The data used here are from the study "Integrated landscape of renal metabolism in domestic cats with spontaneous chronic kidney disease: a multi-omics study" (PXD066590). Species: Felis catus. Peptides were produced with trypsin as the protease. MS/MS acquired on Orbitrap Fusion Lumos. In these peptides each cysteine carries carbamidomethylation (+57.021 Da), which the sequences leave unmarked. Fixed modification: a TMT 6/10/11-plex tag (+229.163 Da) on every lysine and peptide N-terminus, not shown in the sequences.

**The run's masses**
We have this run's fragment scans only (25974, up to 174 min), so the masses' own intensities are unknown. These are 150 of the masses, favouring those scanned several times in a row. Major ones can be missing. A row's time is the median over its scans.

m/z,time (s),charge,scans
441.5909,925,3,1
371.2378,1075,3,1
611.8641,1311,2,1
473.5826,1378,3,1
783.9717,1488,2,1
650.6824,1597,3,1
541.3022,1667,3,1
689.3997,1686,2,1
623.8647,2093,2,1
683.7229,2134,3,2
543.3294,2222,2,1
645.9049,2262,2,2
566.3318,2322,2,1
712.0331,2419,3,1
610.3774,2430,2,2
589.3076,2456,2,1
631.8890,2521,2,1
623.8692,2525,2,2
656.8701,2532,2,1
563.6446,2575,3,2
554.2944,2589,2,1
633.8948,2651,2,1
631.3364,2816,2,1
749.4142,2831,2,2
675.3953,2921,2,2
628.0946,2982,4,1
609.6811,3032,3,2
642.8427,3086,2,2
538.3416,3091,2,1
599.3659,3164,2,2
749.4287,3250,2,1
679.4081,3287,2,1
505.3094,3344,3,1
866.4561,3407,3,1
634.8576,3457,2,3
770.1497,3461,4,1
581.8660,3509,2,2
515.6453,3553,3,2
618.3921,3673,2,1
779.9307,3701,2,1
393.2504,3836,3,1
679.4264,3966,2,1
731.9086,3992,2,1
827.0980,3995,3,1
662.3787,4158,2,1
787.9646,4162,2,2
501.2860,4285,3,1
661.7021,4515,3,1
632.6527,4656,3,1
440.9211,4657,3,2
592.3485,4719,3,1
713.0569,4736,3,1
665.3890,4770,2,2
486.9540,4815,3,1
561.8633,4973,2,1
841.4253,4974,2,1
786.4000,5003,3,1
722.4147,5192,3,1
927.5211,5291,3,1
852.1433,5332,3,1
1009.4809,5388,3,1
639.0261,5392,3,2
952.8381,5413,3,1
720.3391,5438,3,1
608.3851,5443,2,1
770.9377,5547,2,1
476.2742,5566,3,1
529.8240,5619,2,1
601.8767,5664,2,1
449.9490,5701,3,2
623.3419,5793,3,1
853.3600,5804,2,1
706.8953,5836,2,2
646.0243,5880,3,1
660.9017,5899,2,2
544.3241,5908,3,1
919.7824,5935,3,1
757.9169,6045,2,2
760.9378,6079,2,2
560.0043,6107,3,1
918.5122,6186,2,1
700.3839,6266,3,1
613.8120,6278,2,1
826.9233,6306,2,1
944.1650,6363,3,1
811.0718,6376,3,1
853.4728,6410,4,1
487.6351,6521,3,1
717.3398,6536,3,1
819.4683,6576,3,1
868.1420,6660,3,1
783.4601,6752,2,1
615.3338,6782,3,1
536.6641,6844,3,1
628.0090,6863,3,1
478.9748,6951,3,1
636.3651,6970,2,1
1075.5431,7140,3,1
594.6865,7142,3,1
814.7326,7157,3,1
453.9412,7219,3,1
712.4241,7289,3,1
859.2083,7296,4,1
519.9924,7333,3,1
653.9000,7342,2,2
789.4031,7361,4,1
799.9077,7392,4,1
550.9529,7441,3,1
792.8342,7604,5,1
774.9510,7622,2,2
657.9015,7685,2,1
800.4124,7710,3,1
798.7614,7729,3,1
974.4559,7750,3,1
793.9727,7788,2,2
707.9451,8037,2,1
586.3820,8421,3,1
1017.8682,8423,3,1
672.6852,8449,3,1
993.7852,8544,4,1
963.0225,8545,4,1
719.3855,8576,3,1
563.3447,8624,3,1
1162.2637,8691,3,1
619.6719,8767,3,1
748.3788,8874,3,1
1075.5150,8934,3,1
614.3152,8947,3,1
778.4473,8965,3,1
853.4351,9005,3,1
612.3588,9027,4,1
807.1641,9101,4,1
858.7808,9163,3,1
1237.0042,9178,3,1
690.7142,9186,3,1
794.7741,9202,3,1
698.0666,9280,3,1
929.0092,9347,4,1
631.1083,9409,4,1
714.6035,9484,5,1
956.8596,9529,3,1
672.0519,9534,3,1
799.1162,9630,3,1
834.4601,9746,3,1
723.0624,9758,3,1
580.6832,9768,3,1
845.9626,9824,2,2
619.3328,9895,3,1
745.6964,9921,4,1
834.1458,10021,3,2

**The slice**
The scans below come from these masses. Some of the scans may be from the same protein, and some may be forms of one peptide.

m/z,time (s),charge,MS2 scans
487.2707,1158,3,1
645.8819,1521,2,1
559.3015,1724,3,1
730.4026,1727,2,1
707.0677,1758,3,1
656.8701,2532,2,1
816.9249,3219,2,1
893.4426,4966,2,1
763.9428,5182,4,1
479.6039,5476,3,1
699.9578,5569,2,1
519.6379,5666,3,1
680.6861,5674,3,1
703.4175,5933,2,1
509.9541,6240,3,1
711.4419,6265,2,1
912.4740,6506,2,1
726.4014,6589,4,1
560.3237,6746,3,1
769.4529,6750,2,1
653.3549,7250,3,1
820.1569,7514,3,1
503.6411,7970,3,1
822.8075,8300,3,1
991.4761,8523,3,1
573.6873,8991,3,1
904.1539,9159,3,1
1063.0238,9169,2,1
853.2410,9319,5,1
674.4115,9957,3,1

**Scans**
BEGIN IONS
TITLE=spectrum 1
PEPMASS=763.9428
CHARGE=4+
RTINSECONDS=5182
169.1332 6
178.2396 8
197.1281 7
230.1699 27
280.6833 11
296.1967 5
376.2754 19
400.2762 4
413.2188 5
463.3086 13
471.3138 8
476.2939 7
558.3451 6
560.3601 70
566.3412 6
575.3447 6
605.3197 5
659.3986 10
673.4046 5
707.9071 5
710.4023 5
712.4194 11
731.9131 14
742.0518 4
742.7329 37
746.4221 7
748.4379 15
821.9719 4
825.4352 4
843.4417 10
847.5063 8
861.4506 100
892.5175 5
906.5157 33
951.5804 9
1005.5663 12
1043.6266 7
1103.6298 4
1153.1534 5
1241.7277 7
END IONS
Best hit: GIASTSDPPTANIKPTPVVSTPSK [almost certain]
Annotated peaks: 861.4506 b(7), 560.3601 y(3), 906.5157 b(14)++, 230.1699 whole tag, 376.2754 y(1), 748.4379 y(5), 463.3086 y(2), 1005.5663 b(16)++, 280.6833 y(3)++, 659.3986 b(5), 843.4417 b(7)-H2O, 847.5063 y(6), 471.3138 b(3), 746.4221 b(6), 197.1281 internal PV, 1241.7277 y(10), 1043.6266 y(8), 558.3451 b(4), 169.1332 internal PV-CO, 296.1967 internal PVV, 1153.1534 b(19)++, 400.2762 b(2), 1103.6298 b(18)++

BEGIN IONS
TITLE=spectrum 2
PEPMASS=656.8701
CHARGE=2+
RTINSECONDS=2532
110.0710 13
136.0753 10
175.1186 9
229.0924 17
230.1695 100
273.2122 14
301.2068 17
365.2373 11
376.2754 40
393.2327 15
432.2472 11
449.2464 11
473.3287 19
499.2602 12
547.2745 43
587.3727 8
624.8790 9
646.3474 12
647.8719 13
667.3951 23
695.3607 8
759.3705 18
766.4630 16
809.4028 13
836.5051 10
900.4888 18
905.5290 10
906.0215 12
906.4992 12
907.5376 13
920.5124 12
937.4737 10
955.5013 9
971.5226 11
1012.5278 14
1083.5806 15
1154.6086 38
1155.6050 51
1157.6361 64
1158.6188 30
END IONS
Best hit: AMDVYQK [almost certain]
Annotated peaks: 230.1695 whole tag, 547.2745 b(3), 376.2754 y(1), 667.3951 y(3), 301.2068 b(1), 766.4630 y(4), 1012.5278 y(6), 273.2122 a(1), 809.4028 b(5), 647.8719 parent-H2O++, 646.3474 b(4), 432.2472 b(2), 937.4737 b(6), 136.0753 imm(Y)

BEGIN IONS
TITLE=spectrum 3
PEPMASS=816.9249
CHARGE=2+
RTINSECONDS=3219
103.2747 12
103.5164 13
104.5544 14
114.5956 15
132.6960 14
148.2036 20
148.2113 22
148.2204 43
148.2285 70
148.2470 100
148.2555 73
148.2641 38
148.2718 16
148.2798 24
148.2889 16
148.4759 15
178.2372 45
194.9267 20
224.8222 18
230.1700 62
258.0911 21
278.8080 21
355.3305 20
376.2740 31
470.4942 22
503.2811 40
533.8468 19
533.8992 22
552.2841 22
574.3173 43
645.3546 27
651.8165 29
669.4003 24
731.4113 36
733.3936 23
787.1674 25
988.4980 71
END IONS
Best hit: SWAAPCPEEK [almost certain]
Annotated peaks: 988.4980 y(6), 230.1700 whole tag, 574.3173 b(3), 503.2811 b(2), 731.4113 y(4), 376.2740 y(1), 645.3546 b(4)

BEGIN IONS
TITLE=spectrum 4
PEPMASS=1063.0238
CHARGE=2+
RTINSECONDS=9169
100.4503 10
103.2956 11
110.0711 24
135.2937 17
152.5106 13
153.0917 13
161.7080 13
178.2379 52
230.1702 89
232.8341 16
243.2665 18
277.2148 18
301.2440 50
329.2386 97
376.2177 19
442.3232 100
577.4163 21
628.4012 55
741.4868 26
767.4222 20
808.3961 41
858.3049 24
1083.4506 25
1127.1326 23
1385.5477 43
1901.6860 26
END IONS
Best hit: VLWLWDCDITTTGCR [highly likely]
Annotated peaks: 442.3232 b(2), 329.2386 b(1), 230.1702 whole tag, 628.4012 b(3), 301.2440 a(1), 808.3961 y(7), 741.4868 b(4), 1083.4506 y(9)

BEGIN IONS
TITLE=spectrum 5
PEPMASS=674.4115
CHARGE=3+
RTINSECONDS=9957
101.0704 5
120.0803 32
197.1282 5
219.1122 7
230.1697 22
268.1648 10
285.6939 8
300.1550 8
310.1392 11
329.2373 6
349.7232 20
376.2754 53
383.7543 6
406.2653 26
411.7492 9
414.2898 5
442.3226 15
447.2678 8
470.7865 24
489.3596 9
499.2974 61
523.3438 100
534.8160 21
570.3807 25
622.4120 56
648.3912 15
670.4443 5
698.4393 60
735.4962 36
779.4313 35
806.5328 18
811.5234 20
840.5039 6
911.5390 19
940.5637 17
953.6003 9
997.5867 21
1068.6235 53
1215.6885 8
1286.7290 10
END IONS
Best hit: VIQQLEGAFALVFK [almost certain]
Annotated peaks: 523.3438 y(2), 698.4393 b(4), 622.4120 y(3), 1068.6235 b(8), 376.2754 y(1), 735.4962 y(4), 120.0803 imm(F), 570.3807 b(3), 230.1697 whole tag, 997.5867 b(7), 811.5234 b(5), 806.5328 y(5), 940.5637 b(6), 442.3226 b(2), 1286.7290 b(10), 953.6003 y(6), 300.1550 internal LEG, 1215.6885 b(9), 219.1122 internal AF, 329.2373 b(1), 670.4443 a(4), 101.0704 imm(Q)

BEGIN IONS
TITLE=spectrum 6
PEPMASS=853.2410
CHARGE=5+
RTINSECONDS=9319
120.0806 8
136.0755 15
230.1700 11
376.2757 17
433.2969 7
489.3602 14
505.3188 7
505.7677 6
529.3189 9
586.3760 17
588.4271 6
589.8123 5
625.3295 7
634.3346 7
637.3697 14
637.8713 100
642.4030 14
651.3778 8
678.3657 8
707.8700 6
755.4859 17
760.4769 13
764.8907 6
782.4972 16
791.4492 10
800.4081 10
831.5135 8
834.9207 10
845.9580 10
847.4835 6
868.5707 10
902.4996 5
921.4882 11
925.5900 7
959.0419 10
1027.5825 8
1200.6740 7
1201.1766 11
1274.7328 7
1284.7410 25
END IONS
Best hit: GVHQPFDVSAFNASYSDSGLFGIYTISQAAAAGDVIK [highly likely]
Annotated peaks: 376.2757 y(1), 136.0755 imm(Y), 489.3602 y(2), 760.4769 y(5), 230.1700 whole tag, 834.9207 b(14)-H2O++, 800.4081 b(13)++, 831.5135 y(6), 651.3778 b(4), 120.0806 imm(F), 634.3346 b(10)++, 625.3295 b(10)-H2O++, 764.8907 b(12)++, 505.7677 b(7)++, 588.4271 y(3), 707.8700 b(11)++, 589.8123 b(9)-H2O++
Probable second peptide in the scan: DLAILLGMLDPAEKDEK, charge 3, m/z 853.50; its peaks: 505.3188 y(2), 529.3189 b(3), 642.4030 b(4), 755.4859 b(5), 868.5707 b(6), 925.5900 b(7), 1274.7328 y(7), 1284.7410 b(10)

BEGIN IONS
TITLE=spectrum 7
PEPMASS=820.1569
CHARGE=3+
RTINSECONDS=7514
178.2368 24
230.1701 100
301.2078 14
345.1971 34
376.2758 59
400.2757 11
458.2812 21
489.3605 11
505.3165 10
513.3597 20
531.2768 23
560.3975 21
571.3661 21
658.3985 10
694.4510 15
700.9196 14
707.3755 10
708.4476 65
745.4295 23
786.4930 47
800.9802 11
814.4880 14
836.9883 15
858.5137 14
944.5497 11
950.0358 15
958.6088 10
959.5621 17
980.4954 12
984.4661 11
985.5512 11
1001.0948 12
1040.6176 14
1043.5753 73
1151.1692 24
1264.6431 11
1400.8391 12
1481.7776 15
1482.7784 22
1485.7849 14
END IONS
Best hit: DILSSITVKPCPEAIK [almost certain]
Annotated peaks: 230.1701 whole tag, 1043.5753 y(7), 708.4476 b(9)++, 376.2758 y(1), 786.4930 y(5), 345.1971 b(1), 745.4295 b(5), 571.3661 b(3), 458.2812 b(2), 560.3975 y(3), 959.5621 b(7), 836.9883 b(11)++, 950.0358 b(13)++, 700.9196 y(8)++, 1040.6176 b(8)-H2O, 858.5137 b(6), 814.4880 parent-NH3+++, 1001.0948 y(14)++, 1400.8391 y(8), 489.3605 y(2), 985.5512 b(14)++, 800.9802 y(10)++, 944.5497 y(13)++, 658.3985 b(4)

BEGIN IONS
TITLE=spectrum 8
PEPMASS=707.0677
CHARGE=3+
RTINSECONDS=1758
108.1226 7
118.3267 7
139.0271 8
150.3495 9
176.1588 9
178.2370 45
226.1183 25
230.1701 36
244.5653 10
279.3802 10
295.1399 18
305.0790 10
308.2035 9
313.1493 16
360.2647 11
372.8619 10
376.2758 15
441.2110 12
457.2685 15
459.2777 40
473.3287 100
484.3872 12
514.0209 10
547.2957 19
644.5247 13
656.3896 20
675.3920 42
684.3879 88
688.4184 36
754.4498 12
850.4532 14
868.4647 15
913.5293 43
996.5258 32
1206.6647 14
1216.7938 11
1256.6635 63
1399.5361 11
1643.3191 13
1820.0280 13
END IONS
Best hit: TQPQPSQPLPQSQPK [almost certain]
Annotated peaks: 473.3287 y(2), 684.3879 b(4), 913.5293 y(6), 459.2777 b(2), 688.4184 y(4), 230.1701 whole tag, 996.5258 b(7), 226.1183 internal QP, 656.3896 a(4), 295.1399 internal QPS-H2O, 313.1493 internal QPS, 457.2685 y(6)++, 868.4647 b(6), 376.2758 y(1), 1206.6647 b(9), 850.4532 b(6)-H2O, 441.2110 internal QPSQ

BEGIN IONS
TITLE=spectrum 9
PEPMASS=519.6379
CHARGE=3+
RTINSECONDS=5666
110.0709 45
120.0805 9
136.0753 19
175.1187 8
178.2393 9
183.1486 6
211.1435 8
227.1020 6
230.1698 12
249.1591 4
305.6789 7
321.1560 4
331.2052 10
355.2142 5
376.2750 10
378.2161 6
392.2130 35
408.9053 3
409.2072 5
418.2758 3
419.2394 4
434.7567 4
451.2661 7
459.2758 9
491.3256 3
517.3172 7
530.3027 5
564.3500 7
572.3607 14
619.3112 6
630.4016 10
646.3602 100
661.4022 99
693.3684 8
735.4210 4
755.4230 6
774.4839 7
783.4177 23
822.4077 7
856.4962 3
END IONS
Best hit: LSTDHIPILYR [almost certain]
Annotated peaks: 646.3602 b(4), 661.4022 y(5), 110.0709 imm(H), 392.2130 b(5)++, 783.4177 b(5), 136.0753 imm(Y), 230.1698 whole tag, 331.2052 y(5)++, 175.1187 y(1), 211.1435 internal IP, 774.4839 y(6), 451.2661 y(3), 564.3500 y(4), 183.1486 internal IP-CO, 755.4230 a(5), 321.1560 y(2)-NH3

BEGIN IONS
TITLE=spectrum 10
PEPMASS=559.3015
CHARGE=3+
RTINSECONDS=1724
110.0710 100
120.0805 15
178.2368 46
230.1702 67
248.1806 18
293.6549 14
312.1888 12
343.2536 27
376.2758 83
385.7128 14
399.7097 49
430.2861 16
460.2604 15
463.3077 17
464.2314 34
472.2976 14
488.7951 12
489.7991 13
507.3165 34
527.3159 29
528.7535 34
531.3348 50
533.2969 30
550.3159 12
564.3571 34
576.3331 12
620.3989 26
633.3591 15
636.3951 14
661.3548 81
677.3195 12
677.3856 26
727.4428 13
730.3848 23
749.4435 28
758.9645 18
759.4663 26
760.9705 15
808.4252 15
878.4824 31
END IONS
Best hit: TMAQHEELMK [almost certain]
Annotated peaks: 110.0710 imm(H), 376.2758 y(1), 661.3548 b(4), 230.1702 whole tag, 399.7097 b(5)++, 507.3165 y(2), 528.7535 b(7)++, 464.2314 b(6)++, 878.4824 y(5), 533.2969 b(3), 749.4435 y(4), 620.3989 y(3), 633.3591 a(4)

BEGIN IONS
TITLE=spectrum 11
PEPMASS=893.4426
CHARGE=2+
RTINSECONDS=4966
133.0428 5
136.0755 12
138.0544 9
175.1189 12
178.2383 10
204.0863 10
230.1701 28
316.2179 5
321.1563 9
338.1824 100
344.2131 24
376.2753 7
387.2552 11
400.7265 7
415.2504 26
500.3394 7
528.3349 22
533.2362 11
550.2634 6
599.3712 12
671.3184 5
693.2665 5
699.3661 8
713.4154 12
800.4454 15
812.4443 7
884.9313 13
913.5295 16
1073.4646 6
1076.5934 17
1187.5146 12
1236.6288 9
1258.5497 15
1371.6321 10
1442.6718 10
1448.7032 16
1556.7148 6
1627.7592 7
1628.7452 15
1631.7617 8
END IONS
Best hit: NALANSLYCPDYR [almost certain]
Annotated peaks: 338.1824 y(2), 230.1701 whole tag, 415.2504 b(2), 344.2131 b(1), 528.3349 b(3), 1076.5934 b(8), 913.5295 b(7), 1448.7032 b(11), 1258.5497 y(10), 800.4454 b(6), 884.9313 parent-NH3++, 599.3712 b(4), 175.1189 y(1), 136.0755 imm(Y), 713.4154 b(5), 1187.5146 y(9), 533.2362 y(4)-NH3, 387.2552 a(2), 1371.6321 y(11), 1442.6718 y(12), 1236.6288 b(9), 321.1563 y(2)-NH3, 500.3394 a(3), 1073.4646 y(8), 550.2634 y(4), 133.0428 imm(C(cam)), 316.2179 a(1), 693.2665 y(5)-NH3

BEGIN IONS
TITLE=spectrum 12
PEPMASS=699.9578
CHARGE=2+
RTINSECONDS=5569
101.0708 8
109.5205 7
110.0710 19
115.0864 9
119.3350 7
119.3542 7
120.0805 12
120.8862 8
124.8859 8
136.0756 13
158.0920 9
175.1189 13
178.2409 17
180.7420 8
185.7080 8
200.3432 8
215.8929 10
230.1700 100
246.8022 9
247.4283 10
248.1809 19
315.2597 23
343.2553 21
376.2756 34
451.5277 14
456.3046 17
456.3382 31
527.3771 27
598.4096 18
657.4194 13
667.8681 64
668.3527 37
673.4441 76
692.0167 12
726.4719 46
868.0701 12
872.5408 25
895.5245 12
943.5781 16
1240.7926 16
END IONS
Best hit: LLAAQPLSK [almost certain]
Annotated peaks: 230.1700 whole tag, 673.4441 y(4), 726.4719 b(5), 376.2756 y(1), 456.3382 b(2), 527.3771 b(3), 872.5408 y(6), 315.2597 a(1), 343.2553 b(1), 598.4096 b(4), 943.5781 y(7), 101.0708 imm(Q)

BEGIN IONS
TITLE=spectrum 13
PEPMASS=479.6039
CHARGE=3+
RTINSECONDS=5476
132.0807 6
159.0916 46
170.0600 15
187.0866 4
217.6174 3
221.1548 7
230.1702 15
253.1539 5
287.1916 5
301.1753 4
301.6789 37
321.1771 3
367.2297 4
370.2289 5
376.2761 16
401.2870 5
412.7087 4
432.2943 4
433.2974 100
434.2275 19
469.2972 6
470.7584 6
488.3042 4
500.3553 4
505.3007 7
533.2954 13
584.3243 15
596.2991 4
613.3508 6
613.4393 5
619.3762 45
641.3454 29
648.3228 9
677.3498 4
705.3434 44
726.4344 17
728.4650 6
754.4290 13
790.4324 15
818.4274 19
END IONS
Best hit: GM[Oxidation]VN[Deamidated]GLWGK [almost certain]
Annotated peaks: 433.2974 y(2), 159.0916 imm(W), 619.3762 y(3), 705.3434 b(5), 301.6789 y(3)-NH3++, 641.3454 b(5)-CH4SO, 818.4274 b(6), 434.2275 b(2), 376.2761 y(1), 230.1702 whole tag, 584.3243 b(4)-CH4SO, 790.4324 a(6), 533.2954 b(3), 754.4290 b(6)-CH4SO, 648.3228 b(4), 505.3007 a(3), 469.2972 b(3)-CH4SO, 287.1916 b(1), 370.2289 b(2)-CH4SO, 677.3498 a(5)

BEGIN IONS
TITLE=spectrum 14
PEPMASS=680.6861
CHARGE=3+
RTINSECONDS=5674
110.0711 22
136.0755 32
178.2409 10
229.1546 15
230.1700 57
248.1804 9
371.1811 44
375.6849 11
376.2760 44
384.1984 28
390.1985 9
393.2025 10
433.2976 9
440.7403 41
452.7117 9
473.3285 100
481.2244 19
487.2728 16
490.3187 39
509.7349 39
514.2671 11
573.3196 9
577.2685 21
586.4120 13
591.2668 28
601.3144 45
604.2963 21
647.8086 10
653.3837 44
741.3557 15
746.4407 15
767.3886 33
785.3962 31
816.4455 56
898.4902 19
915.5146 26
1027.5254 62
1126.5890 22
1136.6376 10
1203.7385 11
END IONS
Best hit: CVN[Deamidated]HYGGYLCLPK [almost certain]
Annotated peaks: 473.3285 y(2), 230.1700 whole tag, 371.1811 b(4)++, 376.2760 y(1), 509.7349 b(7)++, 136.0755 imm(Y), 591.2668 b(8)++, 110.0711 imm(H), 604.2963 b(3), 481.2244 b(6)++, 741.3557 b(4), 746.4407 y(4), 586.4120 y(3), 647.8086 b(9)++, 1136.6376 y(8), 390.1985 b(1), 452.7117 b(5)++

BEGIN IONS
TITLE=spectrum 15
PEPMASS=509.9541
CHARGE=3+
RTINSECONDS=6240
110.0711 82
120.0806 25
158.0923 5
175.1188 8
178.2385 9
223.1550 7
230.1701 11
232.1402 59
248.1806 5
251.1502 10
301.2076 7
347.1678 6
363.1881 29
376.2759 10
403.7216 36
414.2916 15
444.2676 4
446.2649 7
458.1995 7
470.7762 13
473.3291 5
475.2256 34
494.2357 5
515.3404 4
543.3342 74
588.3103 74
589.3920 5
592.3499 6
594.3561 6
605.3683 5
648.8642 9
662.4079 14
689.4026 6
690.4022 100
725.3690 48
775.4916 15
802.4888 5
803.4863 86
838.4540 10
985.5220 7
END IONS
Best hit: ALEFLHLQDGR [almost certain]
Annotated peaks: 690.4022 b(4), 803.4863 b(5), 110.0711 imm(H), 543.3342 b(3), 588.3103 y(5), 232.1402 y(2), 725.3690 y(6), 475.2256 y(4), 363.1881 y(6)++, 120.0806 imm(F), 775.4916 a(5), 414.2916 b(2), 662.4079 a(4), 470.7762 b(6)++, 230.1701 whole tag, 838.4540 y(7), 251.1502 internal LH, 648.8642 b(9)++, 175.1188 y(1), 458.1995 y(4)-NH3, 301.2076 b(1), 985.5220 y(8), 223.1550 internal LH-CO, 347.1678 y(3), 494.2357 internal HLQD, 158.0923 y(1)-NH3, 515.3404 a(3)

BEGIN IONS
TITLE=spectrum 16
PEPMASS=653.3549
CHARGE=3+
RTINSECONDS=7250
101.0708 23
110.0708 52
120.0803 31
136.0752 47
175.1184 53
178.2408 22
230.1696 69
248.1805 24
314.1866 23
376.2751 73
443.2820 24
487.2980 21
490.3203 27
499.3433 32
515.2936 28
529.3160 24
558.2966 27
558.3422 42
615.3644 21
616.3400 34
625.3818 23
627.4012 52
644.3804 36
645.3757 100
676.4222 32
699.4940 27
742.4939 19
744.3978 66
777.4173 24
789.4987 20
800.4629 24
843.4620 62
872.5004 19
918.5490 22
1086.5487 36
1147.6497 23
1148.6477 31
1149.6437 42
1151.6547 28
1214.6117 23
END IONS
Best hit: TLNSVQNEVQEALQR [almost certain]
Annotated peaks: 645.3757 b(4), 230.1696 whole tag, 744.3978 y(6), 843.4620 y(7), 175.1184 y(1), 558.3422 b(3), 1086.5487 y(9), 616.3400 y(5), 1214.6117 y(10), 101.0708 imm(Q), 487.2980 y(4), 872.5004 b(6)

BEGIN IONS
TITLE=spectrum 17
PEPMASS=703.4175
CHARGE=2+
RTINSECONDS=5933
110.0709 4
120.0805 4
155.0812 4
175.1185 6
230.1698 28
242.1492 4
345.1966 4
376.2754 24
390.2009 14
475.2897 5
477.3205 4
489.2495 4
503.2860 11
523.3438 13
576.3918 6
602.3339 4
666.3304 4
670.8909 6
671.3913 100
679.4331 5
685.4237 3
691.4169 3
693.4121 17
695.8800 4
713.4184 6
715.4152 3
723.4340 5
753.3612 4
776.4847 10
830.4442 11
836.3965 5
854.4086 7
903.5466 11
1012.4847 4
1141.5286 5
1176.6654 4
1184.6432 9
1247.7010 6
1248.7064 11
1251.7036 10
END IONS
Best hit: DGSLIDSIK [almost certain]
Annotated peaks: 230.1698 whole tag, 376.2754 y(1), 830.4442 b(6), 576.3918 y(3), 489.2495 b(3), 345.1966 b(1), 602.3339 b(4), 715.4152 b(5), 691.4169 y(4)

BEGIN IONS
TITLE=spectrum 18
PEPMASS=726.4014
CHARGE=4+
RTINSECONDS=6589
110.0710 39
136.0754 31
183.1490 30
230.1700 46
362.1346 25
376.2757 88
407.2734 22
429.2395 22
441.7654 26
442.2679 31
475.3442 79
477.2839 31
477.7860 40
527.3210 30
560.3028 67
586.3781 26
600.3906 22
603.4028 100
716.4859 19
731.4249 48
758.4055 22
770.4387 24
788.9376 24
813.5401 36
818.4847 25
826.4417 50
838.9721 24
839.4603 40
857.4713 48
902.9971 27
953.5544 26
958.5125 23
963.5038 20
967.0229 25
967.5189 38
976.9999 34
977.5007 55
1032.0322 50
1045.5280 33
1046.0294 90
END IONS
Best hit: WSGPLSLQEVDERPQ[Deamidated]HPLQVK [highly likely]
Annotated peaks: 603.4028 y(3), 376.2757 y(1), 475.3442 y(2), 560.3028 b(3), 977.5007 b(15)++ isotope, 731.4249 y(10)++, 857.4713 b(6), 230.1700 whole tag, 839.4603 b(6)-H2O, 110.0710 imm(H), 967.5189 y(14)++ isotope, 813.5401 y(5), 976.9999 b(15)++, 1045.5280 b(16)++, 442.2679 internal LSLQ, 902.9971 y(13)++, 586.3781 y(3)-NH3, 967.0229 y(14)++, 770.4387 b(5), 788.9376 y(11)++, 958.5125 y(14)-NH3++, 407.2734 y(5)++, 716.4859 y(4)

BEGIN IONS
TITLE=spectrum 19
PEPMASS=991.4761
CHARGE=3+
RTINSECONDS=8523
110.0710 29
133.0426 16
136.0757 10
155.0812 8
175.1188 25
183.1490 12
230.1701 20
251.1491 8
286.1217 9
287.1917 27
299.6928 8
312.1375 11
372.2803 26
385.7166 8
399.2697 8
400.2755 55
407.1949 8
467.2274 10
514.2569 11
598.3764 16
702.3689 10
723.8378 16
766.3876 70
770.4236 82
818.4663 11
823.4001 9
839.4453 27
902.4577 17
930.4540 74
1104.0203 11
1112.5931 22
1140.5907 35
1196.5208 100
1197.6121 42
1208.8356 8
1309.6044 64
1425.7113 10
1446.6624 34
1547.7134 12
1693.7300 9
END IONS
Best hit: GLPTGDCPLGPMTHLGEEDWLYER [almost certain]
Annotated peaks: 1196.5208 y(9), 770.4236 b(6), 930.4540 b(7), 766.3876 y(5), 1309.6044 y(10), 400.2755 b(2), 1197.6121 b(10), 1140.5907 b(9), 1446.6624 y(11), 110.0710 imm(H), 287.1917 b(1), 372.2803 a(2), 175.1188 y(1), 1112.5931 a(9), 230.1701 whole tag, 902.4577 a(7), 598.3764 b(4), 723.8378 y(11)++, 133.0426 imm(C(cam)), 1547.7134 y(12), 1104.0203 b(19)++, 467.2274 y(3), 1425.7113 b(12), 136.0757 imm(Y), 823.4001 b(14)-H2O++, 286.1217 internal GPM, 155.0812 internal GP, 251.1491 internal HL

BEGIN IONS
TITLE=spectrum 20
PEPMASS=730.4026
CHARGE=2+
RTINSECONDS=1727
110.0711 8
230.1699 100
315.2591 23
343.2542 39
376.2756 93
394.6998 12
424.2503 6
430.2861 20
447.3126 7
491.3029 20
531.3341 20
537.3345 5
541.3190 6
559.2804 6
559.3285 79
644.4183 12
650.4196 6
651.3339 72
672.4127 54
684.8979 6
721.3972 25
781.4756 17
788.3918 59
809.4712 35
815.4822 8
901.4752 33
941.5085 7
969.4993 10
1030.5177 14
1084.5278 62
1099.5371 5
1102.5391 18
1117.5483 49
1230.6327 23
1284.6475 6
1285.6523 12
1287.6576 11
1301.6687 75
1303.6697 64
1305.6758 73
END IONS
Best hit: LSELHCDK [almost certain]
Annotated peaks: 230.1699 whole tag, 376.2756 y(1), 559.3285 b(3), 651.3339 y(3), 1084.5278 b(7), 788.3918 y(4), 672.4127 b(4), 1117.5483 y(7), 343.2542 b(1), 809.4712 b(5), 901.4752 y(5), 721.3972 parent-H2O++, 315.2591 a(1), 430.2861 b(2), 491.3029 y(2), 531.3341 a(3), 781.4756 a(5), 1030.5177 y(6), 644.4183 a(4), 394.6998 y(4)++, 969.4993 b(6), 110.0711 imm(H), 941.5085 a(6), 559.2804 y(7)++, 541.3190 b(3)-H2O, 1099.5371 y(7)-H2O

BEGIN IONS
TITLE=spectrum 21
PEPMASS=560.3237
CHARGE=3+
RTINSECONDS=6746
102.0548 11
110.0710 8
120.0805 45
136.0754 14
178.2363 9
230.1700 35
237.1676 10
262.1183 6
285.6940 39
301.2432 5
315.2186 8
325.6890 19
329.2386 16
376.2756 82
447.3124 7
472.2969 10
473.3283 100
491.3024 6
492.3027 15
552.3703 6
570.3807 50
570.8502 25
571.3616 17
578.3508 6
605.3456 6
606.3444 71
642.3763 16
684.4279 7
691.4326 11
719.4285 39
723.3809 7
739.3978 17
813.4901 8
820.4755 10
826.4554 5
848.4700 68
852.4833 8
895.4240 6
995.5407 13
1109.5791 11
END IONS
Best hit: VYNIEFNPPK [almost certain]
Annotated peaks: 473.3283 y(2), 376.2756 y(1), 606.3444 b(3), 848.4700 b(5), 570.3807 y(3), 120.0805 imm(F), 719.4285 b(4), 285.6940 y(3)++, 230.1700 whole tag, 329.2386 b(1), 492.3027 b(2), 136.0754 imm(Y), 995.5407 b(6), 691.4326 a(4), 1109.5791 b(7), 102.0548 imm(E), 237.1676 y(2)++, 820.4755 a(5), 684.4279 y(4), 262.1183 internal FN, 578.3508 a(3), 552.3703 y(3)-H2O, 301.2432 a(1)

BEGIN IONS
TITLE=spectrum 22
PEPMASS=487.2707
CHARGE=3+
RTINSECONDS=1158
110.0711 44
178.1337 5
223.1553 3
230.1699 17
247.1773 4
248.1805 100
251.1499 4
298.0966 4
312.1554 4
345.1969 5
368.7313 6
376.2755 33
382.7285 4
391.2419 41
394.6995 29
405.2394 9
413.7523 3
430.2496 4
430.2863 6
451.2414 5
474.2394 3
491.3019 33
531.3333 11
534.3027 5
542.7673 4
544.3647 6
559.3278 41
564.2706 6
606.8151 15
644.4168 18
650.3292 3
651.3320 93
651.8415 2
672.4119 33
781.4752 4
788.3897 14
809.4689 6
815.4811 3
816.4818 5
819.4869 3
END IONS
The same neutral mass as scan 20, at another charge, but 9 min earlier. The peaks in common include that scan's b(3), b(4), b(5), y(1), y(2), y(3), y(4) and y(4)++.
Best hit: LSELHCDK [almost certain]
Annotated peaks: 651.3320 y(3), 110.0711 imm(H), 559.3278 b(3), 672.4119 b(4), 491.3019 y(2), 376.2755 y(1), 394.6995 y(4)++, 644.4168 a(4), 230.1699 whole tag, 788.3897 y(4), 531.3333 a(3), 405.2394 b(5)++, 430.2863 b(2), 809.4689 b(5), 451.2414 y(5)++, 251.1499 internal LH, 781.4752 a(5), 298.0966 internal HC, 542.7673 b(7)++, 223.1553 internal LH-CO

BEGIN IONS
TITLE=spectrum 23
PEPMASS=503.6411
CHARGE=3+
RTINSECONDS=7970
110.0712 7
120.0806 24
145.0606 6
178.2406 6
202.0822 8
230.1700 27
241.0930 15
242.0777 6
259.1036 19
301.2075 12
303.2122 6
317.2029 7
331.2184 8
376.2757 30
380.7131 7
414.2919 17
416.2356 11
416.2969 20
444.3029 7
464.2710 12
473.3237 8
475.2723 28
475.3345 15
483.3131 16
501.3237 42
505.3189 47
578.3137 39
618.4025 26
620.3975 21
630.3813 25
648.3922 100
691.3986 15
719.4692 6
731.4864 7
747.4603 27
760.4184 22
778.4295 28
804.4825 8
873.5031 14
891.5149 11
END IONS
Best hit: SFNLSLLEK [almost certain]
Annotated peaks: 505.3189 y(2), 578.3137 b(3), 376.2757 y(1), 778.4295 b(5), 230.1700 whole tag, 618.4025 y(3), 120.0806 imm(F), 760.4184 b(5)-H2O, 691.3986 b(4), 873.5031 b(6)-H2O, 464.2710 b(2), 891.5149 b(6), 317.2029 b(1), 731.4864 y(4)

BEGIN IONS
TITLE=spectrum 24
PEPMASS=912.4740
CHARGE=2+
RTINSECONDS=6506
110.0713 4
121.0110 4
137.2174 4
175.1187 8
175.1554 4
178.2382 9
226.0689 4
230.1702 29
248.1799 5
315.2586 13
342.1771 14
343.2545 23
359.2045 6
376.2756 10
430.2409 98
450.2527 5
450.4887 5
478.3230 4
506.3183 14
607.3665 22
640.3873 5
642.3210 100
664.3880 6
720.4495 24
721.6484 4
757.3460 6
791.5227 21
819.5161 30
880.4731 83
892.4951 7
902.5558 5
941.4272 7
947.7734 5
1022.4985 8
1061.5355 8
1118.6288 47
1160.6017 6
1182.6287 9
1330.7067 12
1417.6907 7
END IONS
Best hit: LYTLVM[Oxidation]TDPDAPSR [almost certain]
Annotated peaks: 642.3210 y(6), 430.2409 y(4), 880.4731 parent-CH4SO++, 1118.6288 b(8)-CH4SO, 819.5161 b(5), 230.1702 whole tag, 720.4495 b(4), 343.2545 b(1), 607.3665 b(3), 791.5227 a(5), 506.3183 b(2), 342.1771 y(3)-NH3, 315.2586 a(1), 1330.7067 b(10)-CH4SO, 1182.6287 b(8), 175.1187 y(1), 941.4272 y(9)-CH4SO, 1417.6907 y(13)-CH4SO, 757.3460 y(7), 359.2045 y(3), 902.5558 b(6)-CH4SO, 478.3230 a(2)

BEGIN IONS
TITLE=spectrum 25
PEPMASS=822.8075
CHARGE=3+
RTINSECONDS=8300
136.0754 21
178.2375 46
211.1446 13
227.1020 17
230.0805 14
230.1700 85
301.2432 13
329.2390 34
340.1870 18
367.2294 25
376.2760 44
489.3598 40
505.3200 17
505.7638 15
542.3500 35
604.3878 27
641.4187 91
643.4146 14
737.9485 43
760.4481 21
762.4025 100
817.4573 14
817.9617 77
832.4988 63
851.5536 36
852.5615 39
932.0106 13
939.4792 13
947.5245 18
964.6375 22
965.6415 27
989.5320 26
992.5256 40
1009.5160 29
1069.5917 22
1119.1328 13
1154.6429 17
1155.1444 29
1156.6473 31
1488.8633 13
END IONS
Best hit: VLNSFSDGLKN[Deamidated]IDDLK [highly likely]
Annotated peaks: 230.1700 whole tag, 817.9617 b(11)++, 832.4988 y(5), 376.2760 y(1), 737.9485 y(9)++, 992.5256 b(7), 489.3598 y(2), 329.2390 b(1), 604.3878 y(3), 989.5320 b(14)++, 1069.5917 y(15)++, 760.4481 b(10)++, 947.5245 y(6), 932.0106 b(13)++, 301.2432 a(1)

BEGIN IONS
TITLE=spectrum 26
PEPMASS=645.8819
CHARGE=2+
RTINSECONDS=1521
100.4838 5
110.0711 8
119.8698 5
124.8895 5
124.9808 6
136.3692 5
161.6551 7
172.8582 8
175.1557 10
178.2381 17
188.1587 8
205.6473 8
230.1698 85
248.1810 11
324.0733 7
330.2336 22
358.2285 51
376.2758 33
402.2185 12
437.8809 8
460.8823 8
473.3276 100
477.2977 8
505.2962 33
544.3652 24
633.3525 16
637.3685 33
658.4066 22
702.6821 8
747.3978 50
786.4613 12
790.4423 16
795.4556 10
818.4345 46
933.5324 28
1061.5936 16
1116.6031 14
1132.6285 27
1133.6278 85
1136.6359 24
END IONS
Best hit: QFQNAPK [almost certain]
Annotated peaks: 473.3276 y(2), 230.1698 whole tag, 358.2285 b(1), 747.3978 b(4), 818.4345 b(5), 376.2758 y(1), 637.3685 parent-NH3++, 505.2962 b(2), 933.5324 y(6), 544.3652 y(3), 330.2336 a(1), 658.4066 y(4), 790.4423 a(5), 633.3525 b(3), 786.4613 y(5), 477.2977 a(2)

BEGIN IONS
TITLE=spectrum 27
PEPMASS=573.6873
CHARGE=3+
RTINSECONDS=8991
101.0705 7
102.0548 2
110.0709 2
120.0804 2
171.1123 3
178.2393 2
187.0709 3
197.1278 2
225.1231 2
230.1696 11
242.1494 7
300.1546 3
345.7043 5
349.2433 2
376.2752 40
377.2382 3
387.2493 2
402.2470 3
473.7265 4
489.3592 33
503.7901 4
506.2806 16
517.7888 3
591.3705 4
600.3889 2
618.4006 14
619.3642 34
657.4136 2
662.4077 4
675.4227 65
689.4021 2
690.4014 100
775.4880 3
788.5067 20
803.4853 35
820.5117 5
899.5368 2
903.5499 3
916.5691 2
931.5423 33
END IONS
Best hit: FELALQLGELK [almost certain]
Annotated peaks: 690.4014 b(4), 675.4227 y(4), 376.2752 y(1), 803.4853 b(5), 619.3642 b(3), 489.3592 y(2), 931.5423 b(6), 788.5067 y(5), 506.2806 b(2), 618.4006 y(3), 230.1696 whole tag, 101.0705 imm(Q), 242.1494 internal LQ, 591.3705 a(3), 662.4077 a(4), 187.0709 internal GE, 775.4880 a(5), 903.5499 a(6), 377.2382 b(1), 171.1123 internal LG, 300.1546 internal LGE, 899.5368 y(6)-NH3, 120.0804 imm(F), 349.2433 a(1), 102.0548 imm(E), 657.4136 y(4)-H2O, 916.5691 y(6), 600.3889 y(3)-H2O

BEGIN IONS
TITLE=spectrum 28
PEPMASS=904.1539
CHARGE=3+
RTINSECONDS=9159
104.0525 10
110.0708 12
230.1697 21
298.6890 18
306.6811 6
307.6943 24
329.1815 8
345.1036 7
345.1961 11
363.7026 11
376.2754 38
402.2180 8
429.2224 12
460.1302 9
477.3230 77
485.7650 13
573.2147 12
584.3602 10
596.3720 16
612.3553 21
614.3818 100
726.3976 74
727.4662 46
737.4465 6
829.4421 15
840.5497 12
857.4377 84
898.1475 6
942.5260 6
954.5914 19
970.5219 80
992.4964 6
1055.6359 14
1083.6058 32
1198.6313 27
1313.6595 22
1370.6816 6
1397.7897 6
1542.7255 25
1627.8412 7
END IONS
Best hit: DGPLNMILDDGGDLTNLIHTK [almost certain]
Annotated peaks: 614.3818 y(3), 857.4377 b(6), 970.5219 b(7), 477.3230 y(2), 726.3976 b(5), 727.4662 y(4), 376.2754 y(1), 1083.6058 b(8), 1198.6313 b(9), 1542.7255 b(13), 307.6943 y(3)++, 1313.6595 b(10), 230.1697 whole tag, 612.3553 b(4), 954.5914 y(6), 298.6890 y(3)-H2O++, 596.3720 y(3)-H2O, 829.4421 a(6), 1055.6359 y(7), 840.5497 y(5), 110.0708 imm(H), 345.1961 b(1), 104.0525 imm(M), 584.3602 a(4), 329.1815 internal LTN, 402.2180 b(2), 345.1036 internal DDGG, 1627.8412 y(13), 942.5260 a(7), 1397.7897 y(11), 1370.6816 b(11), 898.1475 parent-H2O+++

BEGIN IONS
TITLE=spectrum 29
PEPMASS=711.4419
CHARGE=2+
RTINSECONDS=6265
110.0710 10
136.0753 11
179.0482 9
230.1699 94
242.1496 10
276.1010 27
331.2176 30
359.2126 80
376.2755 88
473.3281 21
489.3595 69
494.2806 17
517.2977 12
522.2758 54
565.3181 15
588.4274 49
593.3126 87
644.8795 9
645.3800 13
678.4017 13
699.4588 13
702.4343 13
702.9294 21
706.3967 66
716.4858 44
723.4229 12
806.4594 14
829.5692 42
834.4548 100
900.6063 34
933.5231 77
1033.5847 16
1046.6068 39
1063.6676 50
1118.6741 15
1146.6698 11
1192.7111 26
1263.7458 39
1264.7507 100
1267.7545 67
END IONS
Best hit: EYALQVLK [almost certain]
Annotated peaks: 834.4548 b(5), 230.1699 whole tag, 376.2755 y(1), 593.3126 b(3), 359.2126 b(1), 933.5231 b(6), 489.3595 y(2), 706.3967 b(4), 522.2758 b(2), 1063.6676 y(7), 588.4274 y(3), 716.4858 y(4), 829.5692 y(5), 1046.6068 b(7), 900.6063 y(6), 331.2176 a(1), 702.9294 parent-NH3++, 494.2806 a(2), 565.3181 a(3), 806.4594 a(5), 678.4017 a(4), 702.4343 parent-H2O++, 699.4588 y(4)-NH3, 136.0753 imm(Y), 242.1496 internal LQ

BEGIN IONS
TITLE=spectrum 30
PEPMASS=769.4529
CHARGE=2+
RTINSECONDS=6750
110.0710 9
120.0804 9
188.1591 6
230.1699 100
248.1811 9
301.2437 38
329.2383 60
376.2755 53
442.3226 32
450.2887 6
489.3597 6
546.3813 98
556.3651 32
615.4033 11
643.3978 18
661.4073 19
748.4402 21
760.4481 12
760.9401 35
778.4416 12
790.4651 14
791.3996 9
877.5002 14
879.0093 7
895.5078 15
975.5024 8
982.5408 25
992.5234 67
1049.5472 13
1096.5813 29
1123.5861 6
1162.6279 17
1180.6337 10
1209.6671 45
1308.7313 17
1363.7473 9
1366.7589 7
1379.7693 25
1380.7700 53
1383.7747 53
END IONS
Compared with scan 25, the neutral mass is about 928.51 Da lighter. Recurring here: scan 25's b(1), b(7), y(1) and y(2).
Best hit: VLNSFSDGLK [almost certain]
Annotated peaks: 230.1699 whole tag, 546.3813 y(3), 992.5234 b(7), 329.2383 b(1), 376.2755 y(1), 1209.6671 y(9), 301.2437 a(1), 760.9401 parent-NH3++, 556.3651 b(3), 442.3226 b(2), 1096.5813 y(8), 982.5408 y(7), 748.4402 y(5), 661.4073 y(4), 643.3978 b(4), 1162.6279 b(9), 895.5078 y(6), 790.4651 b(5), 877.5002 b(6), 1049.5472 b(8), 760.4481 parent-H2O++, 615.4033 a(4), 120.0804 imm(F), 975.5024 b(7)-NH3, 489.3597 y(2)

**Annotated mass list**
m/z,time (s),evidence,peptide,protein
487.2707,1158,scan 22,LSELHCDK,HBB (or a close relative)
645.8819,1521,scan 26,QFQNAPK,CPNE3
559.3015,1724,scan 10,TMAQHEELMK,TPR
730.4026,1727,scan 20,LSELHCDK,HBB (or a close relative)
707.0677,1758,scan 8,TQPQPSQPLPQSQPK,AAK1
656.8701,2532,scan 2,AMDVYQK,STIP1
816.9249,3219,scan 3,SWAAPCPEEK,GPLD1
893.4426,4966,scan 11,NALANSLYCPDYR,UQCRC2
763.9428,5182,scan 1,GIASTSDPPTANIKPTPVVSTPSK,TPR
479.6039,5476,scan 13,GM[Oxidation]VN[Deamidated]GLWGK,a variant or close relative of HBB
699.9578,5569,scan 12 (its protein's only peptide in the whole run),LLAAQPLSK,COLGALT1 (rests on one peptide)
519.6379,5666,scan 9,LSTDHIPILYR,GFPT1
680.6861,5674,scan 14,CVN[Deamidated]HYGGYLCLPK,EFEMP1
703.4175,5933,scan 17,DGSLIDSIK,GIPC2
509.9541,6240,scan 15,ALEFLHLQDGR,GPLD1
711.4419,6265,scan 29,EYALQVLK,SHMT2
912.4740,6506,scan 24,LYTLVM[Oxidation]TDPDAPSR,PEBP1
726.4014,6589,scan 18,WSGPLSLQEVDERPQ[Deamidated]HPLQVK,PEBP1
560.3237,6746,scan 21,VYNIEFNPPK,AK3
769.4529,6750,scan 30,VLNSFSDGLK,HBB (or a close relative)
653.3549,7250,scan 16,TLNSVQNEVQEALQR,TPR
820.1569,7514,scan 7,DILSSITVKPCPEAIK,CD9
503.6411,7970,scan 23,SFNLSLLEK,RNF123
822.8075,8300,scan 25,VLNSFSDGLKN[Deamidated]IDDLK,HBB (or a close relative)
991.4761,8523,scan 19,GLPTGDCPLGPMTHLGEEDWLYER,PNPO
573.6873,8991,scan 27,FELALQLGELK,COPB2
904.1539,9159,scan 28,DGPLNMILDDGGDLTNLIHTK,AHCY
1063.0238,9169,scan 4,VLWLWDCDITTTGCR,RNH1
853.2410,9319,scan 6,GVHQPFDVSAFNASYSDSGLFGIYTISQAAAAGDVIK,UQCRC2
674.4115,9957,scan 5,VIQQLEGAFALVFK,GFPT1

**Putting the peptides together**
- Scans 1, 10 and 16: 3 peptides of Nucleoprotein TPR (TPR, A0ABI7WAT2). These scans cover residues 1175-1189, 1391-1400 and 1793-1816 of its 2498 residues.
- Scans 3 and 15: 2 peptides of Phosphatidylinositol-glycan-specific phospholipase D (GPLD1, A0ABI7ZE68). These scans cover residues 36-46 and 776-785 of its 839 residues.
- Scans 5 and 9: 2 peptides of glutamine--fructose-6-phosphate transaminase (isomerizing) (GFPT1, A0ABI7ZBA2). These scans cover residues 205-218 and 245-255 of its 709 residues.
- Scans 6 and 11: 2 peptides of Ubiquinol-cytochrome c reductase core protein 2 (UQCRC2, A0ABI7YQ76). These scans cover residues 184-196 and 316-352 of its 453 residues.
- Scans 13, 20, 22, 25 and 30: 4 peptides of Hemoglobin subunit beta-A/B (HBB, P07412) or of its close relatives.
- Scans 18 and 24: 2 peptides of Phosphatidylethanolamine-binding protein 1 (PEBP1, A0ABI7Z938). These scans cover residues 51-71 and 106-119 of its 230 residues.